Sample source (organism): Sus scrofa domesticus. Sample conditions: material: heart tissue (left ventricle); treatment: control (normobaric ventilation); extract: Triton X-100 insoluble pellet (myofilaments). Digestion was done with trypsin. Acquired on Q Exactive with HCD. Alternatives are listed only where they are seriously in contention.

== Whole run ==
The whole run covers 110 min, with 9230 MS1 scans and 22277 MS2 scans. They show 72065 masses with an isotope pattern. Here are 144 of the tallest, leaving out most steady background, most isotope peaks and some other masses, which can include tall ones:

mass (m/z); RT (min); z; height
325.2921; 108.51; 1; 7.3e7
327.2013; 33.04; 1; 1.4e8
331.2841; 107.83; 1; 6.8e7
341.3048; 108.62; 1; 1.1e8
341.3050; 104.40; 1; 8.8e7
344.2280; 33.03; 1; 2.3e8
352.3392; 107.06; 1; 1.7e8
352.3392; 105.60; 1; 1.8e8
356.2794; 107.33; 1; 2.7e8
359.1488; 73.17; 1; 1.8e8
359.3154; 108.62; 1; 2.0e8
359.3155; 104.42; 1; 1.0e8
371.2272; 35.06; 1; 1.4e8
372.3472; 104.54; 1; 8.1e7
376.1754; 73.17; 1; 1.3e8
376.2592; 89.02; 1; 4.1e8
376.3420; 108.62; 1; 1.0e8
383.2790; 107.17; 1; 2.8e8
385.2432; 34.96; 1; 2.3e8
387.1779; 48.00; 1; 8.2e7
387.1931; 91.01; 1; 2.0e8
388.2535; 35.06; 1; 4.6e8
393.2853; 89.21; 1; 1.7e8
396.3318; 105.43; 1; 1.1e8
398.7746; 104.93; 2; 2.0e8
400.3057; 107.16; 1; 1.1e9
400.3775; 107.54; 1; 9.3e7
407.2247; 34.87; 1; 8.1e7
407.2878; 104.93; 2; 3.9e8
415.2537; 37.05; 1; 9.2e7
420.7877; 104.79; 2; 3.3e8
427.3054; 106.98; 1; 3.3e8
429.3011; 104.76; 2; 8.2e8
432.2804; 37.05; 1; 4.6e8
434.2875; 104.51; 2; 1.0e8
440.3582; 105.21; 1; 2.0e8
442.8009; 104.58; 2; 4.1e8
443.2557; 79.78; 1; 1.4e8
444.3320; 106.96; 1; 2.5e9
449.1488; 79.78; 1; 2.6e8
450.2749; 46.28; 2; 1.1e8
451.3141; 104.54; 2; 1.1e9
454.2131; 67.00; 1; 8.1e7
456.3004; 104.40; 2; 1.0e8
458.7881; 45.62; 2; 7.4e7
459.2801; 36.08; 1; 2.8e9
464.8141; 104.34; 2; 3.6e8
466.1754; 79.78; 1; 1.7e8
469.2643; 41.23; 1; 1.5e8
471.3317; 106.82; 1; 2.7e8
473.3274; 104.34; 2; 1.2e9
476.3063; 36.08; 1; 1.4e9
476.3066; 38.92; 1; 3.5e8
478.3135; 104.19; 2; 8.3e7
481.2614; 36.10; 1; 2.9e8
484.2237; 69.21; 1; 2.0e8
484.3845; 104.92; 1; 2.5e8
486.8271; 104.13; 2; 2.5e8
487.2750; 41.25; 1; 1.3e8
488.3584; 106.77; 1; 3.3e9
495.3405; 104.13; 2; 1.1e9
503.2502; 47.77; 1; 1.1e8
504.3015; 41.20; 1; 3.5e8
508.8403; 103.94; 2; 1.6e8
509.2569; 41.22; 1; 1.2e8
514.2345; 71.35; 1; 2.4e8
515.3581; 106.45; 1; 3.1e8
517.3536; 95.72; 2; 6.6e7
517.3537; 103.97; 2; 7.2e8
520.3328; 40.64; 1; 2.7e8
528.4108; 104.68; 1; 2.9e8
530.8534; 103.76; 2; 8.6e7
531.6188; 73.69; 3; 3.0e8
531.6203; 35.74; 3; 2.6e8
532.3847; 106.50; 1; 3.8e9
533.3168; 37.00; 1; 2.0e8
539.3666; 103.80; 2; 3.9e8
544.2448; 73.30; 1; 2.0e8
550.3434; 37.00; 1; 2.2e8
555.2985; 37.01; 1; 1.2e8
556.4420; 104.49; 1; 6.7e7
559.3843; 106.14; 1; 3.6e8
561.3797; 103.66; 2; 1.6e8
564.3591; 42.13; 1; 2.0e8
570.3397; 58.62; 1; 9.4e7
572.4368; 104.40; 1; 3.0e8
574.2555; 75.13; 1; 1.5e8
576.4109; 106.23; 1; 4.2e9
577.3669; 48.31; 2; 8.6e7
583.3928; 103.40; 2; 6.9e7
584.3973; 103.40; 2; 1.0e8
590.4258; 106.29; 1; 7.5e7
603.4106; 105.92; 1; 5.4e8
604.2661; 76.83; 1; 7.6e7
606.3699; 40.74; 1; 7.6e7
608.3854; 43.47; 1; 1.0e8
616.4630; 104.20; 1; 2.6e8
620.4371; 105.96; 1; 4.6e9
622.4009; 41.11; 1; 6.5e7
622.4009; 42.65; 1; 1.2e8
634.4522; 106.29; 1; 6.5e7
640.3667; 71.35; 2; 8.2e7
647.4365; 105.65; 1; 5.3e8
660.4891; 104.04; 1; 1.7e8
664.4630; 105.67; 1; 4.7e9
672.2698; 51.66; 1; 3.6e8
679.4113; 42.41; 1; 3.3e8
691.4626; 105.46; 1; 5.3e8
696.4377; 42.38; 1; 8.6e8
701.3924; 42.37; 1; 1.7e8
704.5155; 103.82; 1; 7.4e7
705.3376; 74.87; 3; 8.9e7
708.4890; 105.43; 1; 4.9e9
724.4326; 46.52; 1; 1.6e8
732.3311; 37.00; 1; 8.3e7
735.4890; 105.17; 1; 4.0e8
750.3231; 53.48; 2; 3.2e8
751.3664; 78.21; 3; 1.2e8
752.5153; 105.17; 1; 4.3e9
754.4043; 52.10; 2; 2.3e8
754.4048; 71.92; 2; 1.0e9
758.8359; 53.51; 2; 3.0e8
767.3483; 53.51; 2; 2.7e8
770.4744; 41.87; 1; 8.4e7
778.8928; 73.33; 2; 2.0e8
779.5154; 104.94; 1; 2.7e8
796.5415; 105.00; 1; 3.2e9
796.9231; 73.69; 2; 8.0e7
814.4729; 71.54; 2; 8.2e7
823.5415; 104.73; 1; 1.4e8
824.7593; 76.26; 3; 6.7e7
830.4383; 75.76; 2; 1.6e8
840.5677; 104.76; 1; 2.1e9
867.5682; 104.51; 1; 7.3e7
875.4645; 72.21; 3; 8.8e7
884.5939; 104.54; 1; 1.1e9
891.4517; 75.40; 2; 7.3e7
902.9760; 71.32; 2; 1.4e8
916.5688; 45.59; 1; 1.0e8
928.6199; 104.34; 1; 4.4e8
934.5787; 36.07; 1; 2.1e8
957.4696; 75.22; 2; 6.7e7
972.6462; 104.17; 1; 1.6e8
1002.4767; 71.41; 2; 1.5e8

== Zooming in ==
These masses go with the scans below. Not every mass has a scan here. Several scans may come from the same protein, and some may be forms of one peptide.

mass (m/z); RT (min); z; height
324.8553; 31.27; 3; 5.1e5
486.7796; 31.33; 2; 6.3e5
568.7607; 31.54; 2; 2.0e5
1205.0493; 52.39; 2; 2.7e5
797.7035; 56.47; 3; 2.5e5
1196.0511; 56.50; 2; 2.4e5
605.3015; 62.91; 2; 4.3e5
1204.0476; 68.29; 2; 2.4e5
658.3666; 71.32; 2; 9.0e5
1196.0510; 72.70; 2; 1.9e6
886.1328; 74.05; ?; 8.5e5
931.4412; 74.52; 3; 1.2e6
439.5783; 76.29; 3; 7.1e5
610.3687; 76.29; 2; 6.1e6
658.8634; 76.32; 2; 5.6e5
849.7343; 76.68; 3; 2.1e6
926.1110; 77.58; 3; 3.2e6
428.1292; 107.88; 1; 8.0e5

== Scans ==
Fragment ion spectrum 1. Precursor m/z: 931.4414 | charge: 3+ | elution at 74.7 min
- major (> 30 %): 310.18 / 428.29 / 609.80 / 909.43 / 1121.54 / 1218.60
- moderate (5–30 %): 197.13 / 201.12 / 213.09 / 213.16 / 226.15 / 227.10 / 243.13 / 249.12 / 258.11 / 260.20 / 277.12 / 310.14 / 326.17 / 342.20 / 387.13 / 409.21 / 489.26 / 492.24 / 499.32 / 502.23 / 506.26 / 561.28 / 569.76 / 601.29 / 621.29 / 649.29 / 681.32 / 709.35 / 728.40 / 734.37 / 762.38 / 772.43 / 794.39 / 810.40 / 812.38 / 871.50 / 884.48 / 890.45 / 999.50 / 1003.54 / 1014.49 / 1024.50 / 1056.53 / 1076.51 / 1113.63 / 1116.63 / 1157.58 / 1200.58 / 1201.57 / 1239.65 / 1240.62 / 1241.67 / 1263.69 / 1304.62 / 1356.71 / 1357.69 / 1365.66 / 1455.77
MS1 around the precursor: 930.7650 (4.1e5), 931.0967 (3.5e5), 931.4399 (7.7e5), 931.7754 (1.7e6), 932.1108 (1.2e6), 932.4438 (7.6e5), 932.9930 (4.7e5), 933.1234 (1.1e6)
Interpretation: FSKEEIEQM[Oxidation]FAAFPPDVTGNLDYK
Chance of being right: 0.90
Runners-up: none close
Protein: MYL2 (MYL2, Q8MHY0)
Fragment assignments:
m/z 310.14: internal-PPD
m/z 310.18: y2
m/z 409.21: internal-PPDV
m/z 492.24: b4
m/z 561.28: y10++
m/z 569.76: b9++
m/z 601.29: y11-NH3++
m/z 609.80: y11++
m/z 621.29: b5
m/z 709.35: y6
m/z 734.37: b6
m/z 810.40: y7
m/z 1024.50: y9
m/z 1121.54: y10
m/z 1200.58: y11-H2O
m/z 1201.57: y11-NH3
m/z 1218.60: y11
m/z 1365.66: y12

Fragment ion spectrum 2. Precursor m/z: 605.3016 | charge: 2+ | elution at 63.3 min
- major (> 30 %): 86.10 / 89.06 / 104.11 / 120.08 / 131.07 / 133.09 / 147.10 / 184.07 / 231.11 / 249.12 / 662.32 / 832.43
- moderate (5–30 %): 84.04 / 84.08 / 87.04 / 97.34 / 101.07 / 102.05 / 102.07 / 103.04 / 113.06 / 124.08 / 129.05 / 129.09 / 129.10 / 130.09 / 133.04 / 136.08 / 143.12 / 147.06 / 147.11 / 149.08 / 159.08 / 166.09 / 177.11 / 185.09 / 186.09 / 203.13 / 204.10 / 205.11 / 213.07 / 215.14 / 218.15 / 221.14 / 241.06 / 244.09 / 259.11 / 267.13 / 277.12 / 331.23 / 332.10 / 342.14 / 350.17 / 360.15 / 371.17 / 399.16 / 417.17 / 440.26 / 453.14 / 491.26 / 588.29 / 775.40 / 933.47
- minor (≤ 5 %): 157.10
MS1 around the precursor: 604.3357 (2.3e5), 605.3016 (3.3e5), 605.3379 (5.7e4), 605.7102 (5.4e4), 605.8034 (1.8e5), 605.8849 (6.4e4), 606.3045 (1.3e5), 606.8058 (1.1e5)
Interpretation: EFTGLGNC[Carbamidomethyl]LAK
Chance of being right: 0.99
Runners-up: none close
Protein: ADP/ATP translocase (SLC25A4, A0A4X1VRN7)
Fragment assignments:
m/z 84.04: E-H2O immonium
m/z 84.08: K-NH3 immonium
m/z 86.10: L/I immonium
m/z 102.05: a1
m/z 120.08: F immonium
m/z 129.10: y1-H2O
m/z 130.09: y1-NH3
m/z 133.04: C(cam) immonium
m/z 147.11: y1
m/z 218.15: y2
m/z 249.12: a2
m/z 259.11: b2-H2O
m/z 277.12: b2
m/z 331.23: y3
m/z 332.10: internal-GNC[Carbamidomethyl]
m/z 350.17: a3
m/z 360.15: b3-H2O
m/z 417.17: b4-H2O
m/z 491.26: y4
m/z 662.32: y6
m/z 775.40: y7
m/z 832.43: y8
m/z 933.47: y9

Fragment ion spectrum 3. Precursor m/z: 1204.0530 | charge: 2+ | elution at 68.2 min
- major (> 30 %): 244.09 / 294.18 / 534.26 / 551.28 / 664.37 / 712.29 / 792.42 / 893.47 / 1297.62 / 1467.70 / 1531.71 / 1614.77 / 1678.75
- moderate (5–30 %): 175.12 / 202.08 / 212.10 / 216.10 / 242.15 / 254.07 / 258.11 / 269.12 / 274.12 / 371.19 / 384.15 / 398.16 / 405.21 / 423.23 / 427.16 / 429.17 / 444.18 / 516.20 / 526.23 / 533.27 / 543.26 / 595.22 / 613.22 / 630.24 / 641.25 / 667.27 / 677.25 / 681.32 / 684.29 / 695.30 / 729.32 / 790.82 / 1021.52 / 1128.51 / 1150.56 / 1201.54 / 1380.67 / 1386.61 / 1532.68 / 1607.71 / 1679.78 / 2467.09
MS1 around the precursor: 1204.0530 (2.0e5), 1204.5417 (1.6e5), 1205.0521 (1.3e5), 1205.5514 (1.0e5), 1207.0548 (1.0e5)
Interpretation: ADGANSNVFSM[Oxidation]FEQTQIQEFK
Chance of being right: 0.99
Runners-up: none close
Protein: MYL2 (MYL2, Q8MHY0)
Fragment assignments:
m/z 202.08: internal-NS
m/z 216.10: a3
m/z 242.15: internal-QI
m/z 244.09: b3
m/z 258.11: internal-EQ
m/z 294.18: y2
m/z 371.19: internal-IQE
m/z 405.21: y3-H2O
m/z 423.23: y3
m/z 429.17: b5
m/z 516.20: b6
m/z 533.27: y4-H2O
m/z 534.26: y4-NH3
m/z 551.28: y4
m/z 613.22: b7-NH3
m/z 630.24: b7
m/z 664.37: y5
m/z 712.29: b8-NH3
m/z 729.32: b8
m/z 792.42: y6
m/z 893.47: y7
m/z 1021.52: y8
m/z 1150.56: y9
m/z 1297.62: y10
m/z 1380.67: y11-CH4SO
m/z 1467.70: y12-CH4SO
m/z 1531.71: y12
m/z 1614.77: y13-CH4SO
m/z 1678.75: y13

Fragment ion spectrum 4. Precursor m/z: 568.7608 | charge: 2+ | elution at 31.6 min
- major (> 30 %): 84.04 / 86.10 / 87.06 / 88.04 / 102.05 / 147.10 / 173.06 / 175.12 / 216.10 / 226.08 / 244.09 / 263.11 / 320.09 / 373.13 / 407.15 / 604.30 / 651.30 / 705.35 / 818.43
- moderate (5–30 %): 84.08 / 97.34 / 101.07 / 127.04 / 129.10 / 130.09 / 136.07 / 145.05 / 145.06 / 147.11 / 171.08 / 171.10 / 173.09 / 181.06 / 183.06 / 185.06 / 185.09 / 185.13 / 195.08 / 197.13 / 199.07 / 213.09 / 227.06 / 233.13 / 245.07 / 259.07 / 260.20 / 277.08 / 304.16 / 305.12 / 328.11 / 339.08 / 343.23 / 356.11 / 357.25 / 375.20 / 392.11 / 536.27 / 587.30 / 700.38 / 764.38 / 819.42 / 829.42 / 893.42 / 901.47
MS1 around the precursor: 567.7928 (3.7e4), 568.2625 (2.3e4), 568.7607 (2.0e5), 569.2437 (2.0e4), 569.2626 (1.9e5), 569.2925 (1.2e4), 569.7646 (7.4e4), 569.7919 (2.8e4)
Interpretation: NEEIDEM[Oxidation]IK
Chance of being right: 0.99
Runners-up: none close
Protein: MYL2 (MYL2, Q8MHY0)
Fragment assignments:
m/z 84.04: E-H2O immonium
m/z 84.08: K-NH3 immonium
m/z 86.10: L/I immonium
m/z 87.06: a1
m/z 88.04: D immonium
m/z 102.05: E immonium
m/z 129.10: y1-H2O
m/z 130.09: y1-NH3
m/z 147.11: y1
m/z 216.10: a2
m/z 226.08: b2-H2O
m/z 227.06: b2-NH3
m/z 244.09: b2
m/z 260.20: y2
m/z 343.23: y3-CH4SO
m/z 356.11: b3-NH3
m/z 373.13: b3
m/z 392.11: internal-DEM[Oxidation]
m/z 536.27: y4
m/z 587.30: y5-CH4SO
m/z 651.30: y5
m/z 764.38: y6
m/z 829.42: y7-CH4SO
m/z 893.42: y7

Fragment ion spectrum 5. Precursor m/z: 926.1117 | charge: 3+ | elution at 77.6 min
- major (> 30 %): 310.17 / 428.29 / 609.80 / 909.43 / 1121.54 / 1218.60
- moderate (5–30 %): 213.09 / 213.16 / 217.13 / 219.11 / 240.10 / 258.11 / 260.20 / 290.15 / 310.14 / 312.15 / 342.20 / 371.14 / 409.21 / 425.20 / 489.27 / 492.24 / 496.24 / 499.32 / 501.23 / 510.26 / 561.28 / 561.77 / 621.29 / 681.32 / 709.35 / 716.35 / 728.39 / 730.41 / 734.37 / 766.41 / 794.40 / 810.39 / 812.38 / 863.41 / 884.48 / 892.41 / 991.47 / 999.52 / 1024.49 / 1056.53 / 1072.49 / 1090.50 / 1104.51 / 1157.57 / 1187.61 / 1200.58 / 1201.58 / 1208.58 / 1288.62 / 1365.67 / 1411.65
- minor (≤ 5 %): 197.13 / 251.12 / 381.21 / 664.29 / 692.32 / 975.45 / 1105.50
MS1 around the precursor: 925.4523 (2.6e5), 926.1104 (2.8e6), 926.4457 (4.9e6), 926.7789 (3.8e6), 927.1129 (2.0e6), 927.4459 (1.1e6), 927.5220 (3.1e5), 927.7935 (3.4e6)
Compared with scan 1, this peptide measures about 15.99 Da lighter. Shared peaks include that scan's y6, y7, y9, y10, y10++, y11, y11++ and y12.
Interpretation: FSKEEIEQMFAAFPPDVTGNLDYK
Chance of being right: 0.99
Runners-up: none close
Protein: MYL2 (MYL2, Q8MHY0)
Fragment assignments:
m/z 213.09: internal-PD
m/z 219.11: internal-FA
m/z 240.10: internal-EQ-H2O
m/z 258.11: internal-EQ
m/z 290.15: internal-FAA
m/z 310.14: internal-PPD
m/z 310.17: y2
m/z 312.15: internal-PDV
m/z 409.21: internal-PPDV
m/z 425.20: y3
m/z 492.24: b4
m/z 496.24: b8++
m/z 510.26: internal-PPDVT
m/z 561.28: y10++
m/z 609.80: y11++
m/z 621.29: b5
m/z 692.32: y6-NH3
m/z 709.35: y6
m/z 716.35: b6-H2O
m/z 734.37: b6
m/z 810.39: y7
m/z 863.41: b7
m/z 975.45: b17-NH3++
m/z 991.47: b8
m/z 1024.49: y9
m/z 1121.54: y10
m/z 1200.58: y11-H2O
m/z 1201.58: y11-NH3
m/z 1218.60: y11
m/z 1365.67: y12
m/z 1411.65: b12

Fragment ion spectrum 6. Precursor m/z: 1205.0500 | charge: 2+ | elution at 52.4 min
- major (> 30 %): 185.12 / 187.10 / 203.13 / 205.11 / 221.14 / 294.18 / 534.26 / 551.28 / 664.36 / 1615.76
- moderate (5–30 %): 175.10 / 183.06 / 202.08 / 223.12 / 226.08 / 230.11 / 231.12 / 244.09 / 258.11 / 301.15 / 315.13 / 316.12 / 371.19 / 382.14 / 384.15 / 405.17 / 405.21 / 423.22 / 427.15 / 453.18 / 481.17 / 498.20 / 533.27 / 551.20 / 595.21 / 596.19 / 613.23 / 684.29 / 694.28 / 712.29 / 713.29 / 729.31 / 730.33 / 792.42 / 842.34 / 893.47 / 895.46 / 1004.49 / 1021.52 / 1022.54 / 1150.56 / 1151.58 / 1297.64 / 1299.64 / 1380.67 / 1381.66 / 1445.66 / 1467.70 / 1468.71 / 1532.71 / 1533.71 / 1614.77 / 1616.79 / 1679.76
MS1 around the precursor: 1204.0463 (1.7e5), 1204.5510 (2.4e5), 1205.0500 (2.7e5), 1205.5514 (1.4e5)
Interpretation: ADGANSNVFSM[Oxidation]FEQTQIQEFK with an M+2 precursor
Chance of being right: 0.98
Runners-up: none close
Protein: MYL2 (MYL2, Q8MHY0)
Fragment assignments:
m/z 226.08: b3-H2O
m/z 244.09: b3
m/z 294.18: y2
m/z 301.15: internal-SNV
m/z 315.13: b4
m/z 316.12: internal-NSN
m/z 371.19: internal-IQE
m/z 405.21: y3-H2O
m/z 423.22: y3
m/z 498.20: b6-H2O
m/z 533.27: y4-H2O
m/z 534.26: y4-NH3
m/z 551.28: y4
m/z 664.36: y5
m/z 712.29: b8-NH3
m/z 729.31: b8
m/z 792.42: y6
m/z 893.47: y7
m/z 1004.49: y8-NH3
m/z 1021.52: y8
m/z 1150.56: y9
m/z 1297.64: y10
m/z 1380.67: y11-CH4SO
m/z 1467.70: y12-CH4SO
m/z 1468.71: y12-CH4SO M+1
m/z 1614.77: y13-CH4SO
m/z 1615.76: y13-CH4SO M+1

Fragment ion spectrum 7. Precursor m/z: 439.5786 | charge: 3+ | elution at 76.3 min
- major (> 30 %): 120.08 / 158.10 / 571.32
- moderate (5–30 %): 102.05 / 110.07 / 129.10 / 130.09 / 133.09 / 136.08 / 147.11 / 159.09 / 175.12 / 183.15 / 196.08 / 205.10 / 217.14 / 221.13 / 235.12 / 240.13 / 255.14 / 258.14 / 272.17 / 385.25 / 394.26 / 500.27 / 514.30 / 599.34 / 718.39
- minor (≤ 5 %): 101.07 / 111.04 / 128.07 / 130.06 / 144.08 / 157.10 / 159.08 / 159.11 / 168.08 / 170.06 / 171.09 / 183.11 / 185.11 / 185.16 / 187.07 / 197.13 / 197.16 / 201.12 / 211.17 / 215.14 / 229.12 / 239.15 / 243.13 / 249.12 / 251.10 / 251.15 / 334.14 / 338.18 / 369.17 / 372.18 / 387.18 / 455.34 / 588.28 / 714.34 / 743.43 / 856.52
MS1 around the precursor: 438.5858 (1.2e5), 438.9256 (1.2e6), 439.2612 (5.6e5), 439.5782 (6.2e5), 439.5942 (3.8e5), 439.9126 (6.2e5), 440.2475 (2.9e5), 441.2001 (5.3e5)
Interpretation: KEELVFGELPR
Chance of being right: 0.99
Runners-up: none close
Protein: Xin actin binding repeat containing 1 (XIRP1, A0A8D1GT57)
Fragment assignments:
m/z 102.05: E immonium
m/z 120.08: F immonium
m/z 159.08: internal-GE-CO
m/z 175.12: y1
m/z 187.07: internal-GE
m/z 205.10: internal-FG
m/z 215.14: internal-EL-CO
m/z 240.13: b2-H2O
m/z 243.13: internal-EL
m/z 255.14: y2-NH3
m/z 258.14: b2
m/z 272.17: y2
m/z 334.14: internal-FGE
m/z 369.17: b3-H2O
m/z 372.18: internal-EEL
m/z 385.25: y3
m/z 387.18: b3
m/z 500.27: b4
m/z 514.30: y4
m/z 571.32: y5
m/z 599.34: b5
m/z 718.39: y6

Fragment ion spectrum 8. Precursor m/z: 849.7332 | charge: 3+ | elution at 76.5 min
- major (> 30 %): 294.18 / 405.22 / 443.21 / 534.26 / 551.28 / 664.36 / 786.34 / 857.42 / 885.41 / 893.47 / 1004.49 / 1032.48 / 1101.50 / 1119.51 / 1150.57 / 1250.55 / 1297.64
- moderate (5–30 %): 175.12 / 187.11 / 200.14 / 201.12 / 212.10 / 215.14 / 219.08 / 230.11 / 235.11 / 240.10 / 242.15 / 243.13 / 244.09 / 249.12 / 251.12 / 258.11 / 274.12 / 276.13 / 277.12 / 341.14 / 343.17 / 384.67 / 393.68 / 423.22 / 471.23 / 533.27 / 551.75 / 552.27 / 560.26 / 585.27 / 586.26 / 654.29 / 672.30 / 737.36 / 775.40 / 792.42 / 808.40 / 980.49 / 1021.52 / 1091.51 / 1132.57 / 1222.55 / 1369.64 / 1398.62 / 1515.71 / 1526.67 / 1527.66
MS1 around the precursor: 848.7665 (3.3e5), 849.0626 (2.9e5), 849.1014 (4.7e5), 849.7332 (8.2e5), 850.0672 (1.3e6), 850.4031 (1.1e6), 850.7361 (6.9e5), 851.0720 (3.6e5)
Relative to scan 3, this peptide measures about 140.09 Da heavier. Recurring here: that scan's y3, y4, y5, y6, y7, y8, y9 and y10.
Interpretation: RADGANSNVFSMFEQTQIQEFK
Chance of being right: 0.99
Runners-up: none close
Protein: MYL2 (MYL2, Q8MHY0)
Fragment assignments:
m/z 212.10: internal-QT-H2O
m/z 219.08: internal-SM
m/z 230.11: internal-QT
m/z 235.11: internal-FS
m/z 240.10: internal-EQ-H2O
m/z 242.15: internal-QI
m/z 244.09: internal-ADG
m/z 249.12: internal-FE-CO
m/z 258.11: internal-EQ
m/z 277.12: internal-FE
m/z 294.18: y2
m/z 343.17: b3
m/z 384.67: b8-H2O++
m/z 393.68: b8++
m/z 423.22: y3
m/z 443.21: b9++
m/z 471.23: b5
m/z 533.27: y4-H2O
m/z 534.26: y4-NH3
m/z 551.28: y4
m/z 551.75: b11-NH3++
m/z 560.26: b11++
m/z 585.27: b6
m/z 654.29: b7-H2O
m/z 664.36: y5
m/z 672.30: b7
m/z 775.40: y6-NH3
m/z 786.34: b8
m/z 792.42: y6
m/z 857.42: a9
m/z 885.41: b9
m/z 893.47: y7
m/z 1004.49: y8-NH3
m/z 1021.52: y8
m/z 1032.48: b10
m/z 1091.51: a11
m/z 1101.50: b11-H2O
m/z 1119.51: b11
m/z 1132.57: y9-H2O
m/z 1150.57: y9
m/z 1222.55: a12
m/z 1250.55: b12
m/z 1297.64: y10
m/z 1515.71: y12
m/z 1526.67: b14

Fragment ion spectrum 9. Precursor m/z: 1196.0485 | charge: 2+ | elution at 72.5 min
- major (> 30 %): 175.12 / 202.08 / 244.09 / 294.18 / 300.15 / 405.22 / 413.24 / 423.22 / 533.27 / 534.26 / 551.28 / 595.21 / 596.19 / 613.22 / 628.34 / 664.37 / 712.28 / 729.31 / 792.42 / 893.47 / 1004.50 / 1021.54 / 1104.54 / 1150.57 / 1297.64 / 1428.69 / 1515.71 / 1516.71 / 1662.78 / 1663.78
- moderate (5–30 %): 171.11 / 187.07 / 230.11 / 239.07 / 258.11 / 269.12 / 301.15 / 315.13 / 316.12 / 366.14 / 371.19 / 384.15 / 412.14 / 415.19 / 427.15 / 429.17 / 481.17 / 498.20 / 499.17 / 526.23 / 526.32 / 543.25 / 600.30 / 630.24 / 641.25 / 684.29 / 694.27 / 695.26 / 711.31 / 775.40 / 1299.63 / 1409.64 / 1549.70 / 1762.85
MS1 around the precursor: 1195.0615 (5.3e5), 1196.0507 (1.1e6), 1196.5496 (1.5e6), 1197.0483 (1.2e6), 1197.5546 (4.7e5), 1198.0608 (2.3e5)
Compared with scan 3, the neutral mass is about 16.01 Da lighter. Recurring here: scan 3's y3, y4, y5, y6, y7, y8, y9 and y10. Moved by the same mass: scan 3's y12 to 1515.71.
Interpretation: ADGANSNVFSMFEQTQIQEFK
Chance of being right: 0.99
Runners-up: none close
Protein: MYL2 (MYL2, Q8MHY0)
Fragment assignments:
m/z 187.07: b2
m/z 202.08: internal-NS
m/z 230.11: internal-QT
m/z 244.09: b3
m/z 258.11: internal-EQ
m/z 294.18: y2
m/z 301.15: internal-SNV
m/z 315.13: b4
m/z 316.12: internal-NSN
m/z 371.19: internal-IQE
m/z 412.14: b5-NH3
m/z 415.19: internal-NSNV
m/z 423.22: y3
m/z 429.17: b5
m/z 498.20: b6-H2O
m/z 499.17: b6-NH3
m/z 533.27: y4-H2O
m/z 534.26: y4-NH3
m/z 551.28: y4
m/z 613.22: b7-NH3
m/z 630.24: b7
m/z 664.37: y5
m/z 711.31: b8-H2O
m/z 712.28: b8-NH3
m/z 729.31: b8
m/z 775.40: y6-NH3
m/z 792.42: y6
m/z 893.47: y7
m/z 1004.50: y8-NH3
m/z 1021.54: y8
m/z 1150.57: y9
m/z 1297.64: y10
m/z 1428.69: y11
m/z 1515.71: y12
m/z 1516.71: y12 M+1
m/z 1662.78: y13
m/z 1663.78: y13 M+1

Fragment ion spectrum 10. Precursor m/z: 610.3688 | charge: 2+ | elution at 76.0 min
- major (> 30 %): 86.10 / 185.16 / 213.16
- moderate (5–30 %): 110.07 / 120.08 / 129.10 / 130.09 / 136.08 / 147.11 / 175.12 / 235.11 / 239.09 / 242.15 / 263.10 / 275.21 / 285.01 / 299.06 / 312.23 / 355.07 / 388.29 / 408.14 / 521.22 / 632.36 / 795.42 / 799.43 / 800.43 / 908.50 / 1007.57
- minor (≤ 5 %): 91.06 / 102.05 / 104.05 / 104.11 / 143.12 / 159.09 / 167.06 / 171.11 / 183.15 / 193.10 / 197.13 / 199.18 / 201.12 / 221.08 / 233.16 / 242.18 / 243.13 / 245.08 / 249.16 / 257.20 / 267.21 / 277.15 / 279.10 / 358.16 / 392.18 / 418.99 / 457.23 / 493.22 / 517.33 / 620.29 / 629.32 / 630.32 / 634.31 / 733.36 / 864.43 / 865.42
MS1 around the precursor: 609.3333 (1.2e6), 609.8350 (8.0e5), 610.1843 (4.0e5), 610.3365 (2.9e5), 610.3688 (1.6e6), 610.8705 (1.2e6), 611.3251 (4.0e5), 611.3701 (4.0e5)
Interpretation: VLVLYDELKK
Chance of being right: 0.50
Runners-up: VLVLYDEIKK (0.50)
Protein: ADP/ATP translocase (SLC25A4, A0A4X1VRN7)
Fragment assignments (top candidate):
m/z 86.10: L/I immonium
m/z 102.05: E immonium
m/z 129.10: y1-H2O
m/z 130.09: y1-NH3
m/z 136.08: Y immonium
m/z 147.11: y1
m/z 185.16: a2
m/z 213.16: b2
m/z 242.18: internal-LK
m/z 243.13: internal-EL
m/z 245.08: internal-DE
m/z 249.16: internal-LY-CO
m/z 257.20: y2-H2O
m/z 275.21: y2
m/z 277.15: internal-LY
m/z 279.10: internal-YD
m/z 312.23: b3
m/z 358.16: internal-DEL
m/z 388.29: y3
m/z 392.18: internal-LYD
m/z 408.14: internal-YDE
m/z 517.33: y4
m/z 521.22: internal-LYDE
m/z 632.36: y5
m/z 795.42: y6
m/z 908.50: y7
m/z 1007.57: y8

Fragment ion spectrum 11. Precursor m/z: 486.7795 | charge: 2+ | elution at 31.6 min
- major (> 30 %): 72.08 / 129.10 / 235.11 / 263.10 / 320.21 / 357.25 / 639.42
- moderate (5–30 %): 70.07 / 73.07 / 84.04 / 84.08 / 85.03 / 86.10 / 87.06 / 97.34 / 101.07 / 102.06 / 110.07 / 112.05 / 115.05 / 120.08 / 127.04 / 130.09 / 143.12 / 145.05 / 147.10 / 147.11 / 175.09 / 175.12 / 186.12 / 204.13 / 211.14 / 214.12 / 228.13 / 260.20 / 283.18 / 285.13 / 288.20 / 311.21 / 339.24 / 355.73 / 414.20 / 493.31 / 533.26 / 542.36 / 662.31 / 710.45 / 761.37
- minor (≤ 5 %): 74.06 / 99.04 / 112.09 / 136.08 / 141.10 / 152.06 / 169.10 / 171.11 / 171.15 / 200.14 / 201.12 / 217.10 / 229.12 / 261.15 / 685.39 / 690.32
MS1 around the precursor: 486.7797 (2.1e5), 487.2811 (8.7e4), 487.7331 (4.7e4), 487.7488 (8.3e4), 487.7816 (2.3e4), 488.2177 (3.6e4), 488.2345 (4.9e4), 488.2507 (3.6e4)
Interpretation: DFAPGKPLK
Chance of being right: 0.99
Runners-up: none close
Protein: Aconitate hydratase, mitochondrial (ACO2, P16276)
Fragment assignments:
m/z 70.07: P immonium
m/z 84.08: K-NH3 immonium
m/z 86.10: L/I immonium
m/z 120.08: F immonium
m/z 129.10: y1-H2O
m/z 130.09: y1-NH3
m/z 141.10: internal-AP-CO
m/z 147.11: y1
m/z 169.10: internal-AP
m/z 186.12: internal-GK
m/z 211.14: internal-PL
m/z 235.11: a2
m/z 260.20: y2
m/z 263.10: b2
m/z 283.18: internal-PGK
m/z 320.21: y6++
m/z 339.24: y3-H2O
m/z 355.73: y7++
m/z 357.25: y3
m/z 493.31: internal-PGKPL
m/z 542.36: y5
m/z 639.42: y6
m/z 710.45: y7

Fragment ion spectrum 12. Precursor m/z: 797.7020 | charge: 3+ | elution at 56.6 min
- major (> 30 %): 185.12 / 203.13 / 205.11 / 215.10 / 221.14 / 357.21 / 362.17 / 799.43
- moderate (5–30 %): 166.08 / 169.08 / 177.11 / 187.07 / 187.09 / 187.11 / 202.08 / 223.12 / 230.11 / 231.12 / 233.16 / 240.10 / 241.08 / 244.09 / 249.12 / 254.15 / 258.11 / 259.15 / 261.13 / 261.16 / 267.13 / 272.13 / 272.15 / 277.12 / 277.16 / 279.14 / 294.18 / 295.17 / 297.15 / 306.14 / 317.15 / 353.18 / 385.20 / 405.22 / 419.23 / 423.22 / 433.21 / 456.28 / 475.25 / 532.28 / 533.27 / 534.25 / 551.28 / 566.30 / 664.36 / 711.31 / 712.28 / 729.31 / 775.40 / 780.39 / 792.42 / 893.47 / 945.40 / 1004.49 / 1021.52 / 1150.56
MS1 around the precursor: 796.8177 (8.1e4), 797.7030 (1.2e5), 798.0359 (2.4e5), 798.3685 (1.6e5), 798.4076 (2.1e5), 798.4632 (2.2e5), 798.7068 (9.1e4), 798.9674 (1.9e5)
Same neutral mass as scan 9, at another charge, but 16 min earlier. Recurring here: that scan's y2, y3, y4, y5, y6, y7, y8 and y9.
Interpretation: ADGANSNVFSMFEQTQIQEFK
Chance of being right: 0.99
Runners-up: none close
Protein: MYL2 (MYL2, Q8MHY0)
Fragment assignments:
m/z 187.07: b2
m/z 244.09: b3
m/z 294.18: y2
m/z 423.22: y3
m/z 533.27: y4-H2O
m/z 534.25: y4-NH3
m/z 551.28: y4
m/z 664.36: y5
m/z 712.28: b8-NH3
m/z 729.31: b8
m/z 775.40: y6-NH3
m/z 792.42: y6
m/z 893.47: y7
m/z 945.40: b10-H2O
m/z 1004.49: y8-NH3
m/z 1021.52: y8
m/z 1150.56: y9

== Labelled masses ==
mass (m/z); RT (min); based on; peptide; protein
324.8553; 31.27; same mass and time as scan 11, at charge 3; DFAPGKPLK; ACO2
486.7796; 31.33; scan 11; DFAPGKPLK; ACO2
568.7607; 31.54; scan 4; NEEIDEM[Oxidation]IK; MYL2
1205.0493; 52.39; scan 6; ADGANSNVFSM[Oxidation]FEQTQIQEFK with an M+2 precursor; MYL2
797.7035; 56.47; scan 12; ADGANSNVFSMFEQTQIQEFK; MYL2
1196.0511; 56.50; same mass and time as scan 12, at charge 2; ADGANSNVFSMFEQTQIQEFK; MYL2
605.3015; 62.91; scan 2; EFTGLGNC[Carbamidomethyl]LAK; SLC25A4
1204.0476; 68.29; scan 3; ADGANSNVFSM[Oxidation]FEQTQIQEFK; MYL2
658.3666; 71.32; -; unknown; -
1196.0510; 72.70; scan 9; ADGANSNVFSMFEQTQIQEFK; MYL2
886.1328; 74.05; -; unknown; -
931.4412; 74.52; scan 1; FSKEEIEQM[Oxidation]FAAFPPDVTGNLDYK; MYL2
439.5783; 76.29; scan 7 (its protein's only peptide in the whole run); KEELVFGELPR; XIRP1 (rests on one peptide)
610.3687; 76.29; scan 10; VLVLYDELKK (I or L uncertain); SLC25A4
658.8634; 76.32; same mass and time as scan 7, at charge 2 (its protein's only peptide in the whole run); KEELVFGELPR; XIRP1 (rests on one peptide)
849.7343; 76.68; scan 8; RADGANSNVFSMFEQTQIQEFK; MYL2
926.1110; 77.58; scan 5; FSKEEIEQMFAAFPPDVTGNLDYK; MYL2
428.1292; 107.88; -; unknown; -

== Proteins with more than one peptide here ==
- Scans 1, 3, 4, 5, 6, 8, 9 and 12: 4 peptides of MYL2 (MYL2, Q8MHY0). These scans cover residues 9-30, 63-71 and 130-153 of its 166 residues.
- Scans 2 and 10: 2 peptides of ADP/ATP translocase (SLC25A4, A0A4X1VRN7). These scans cover residues 153-163 and 287-296 of its 298 residues.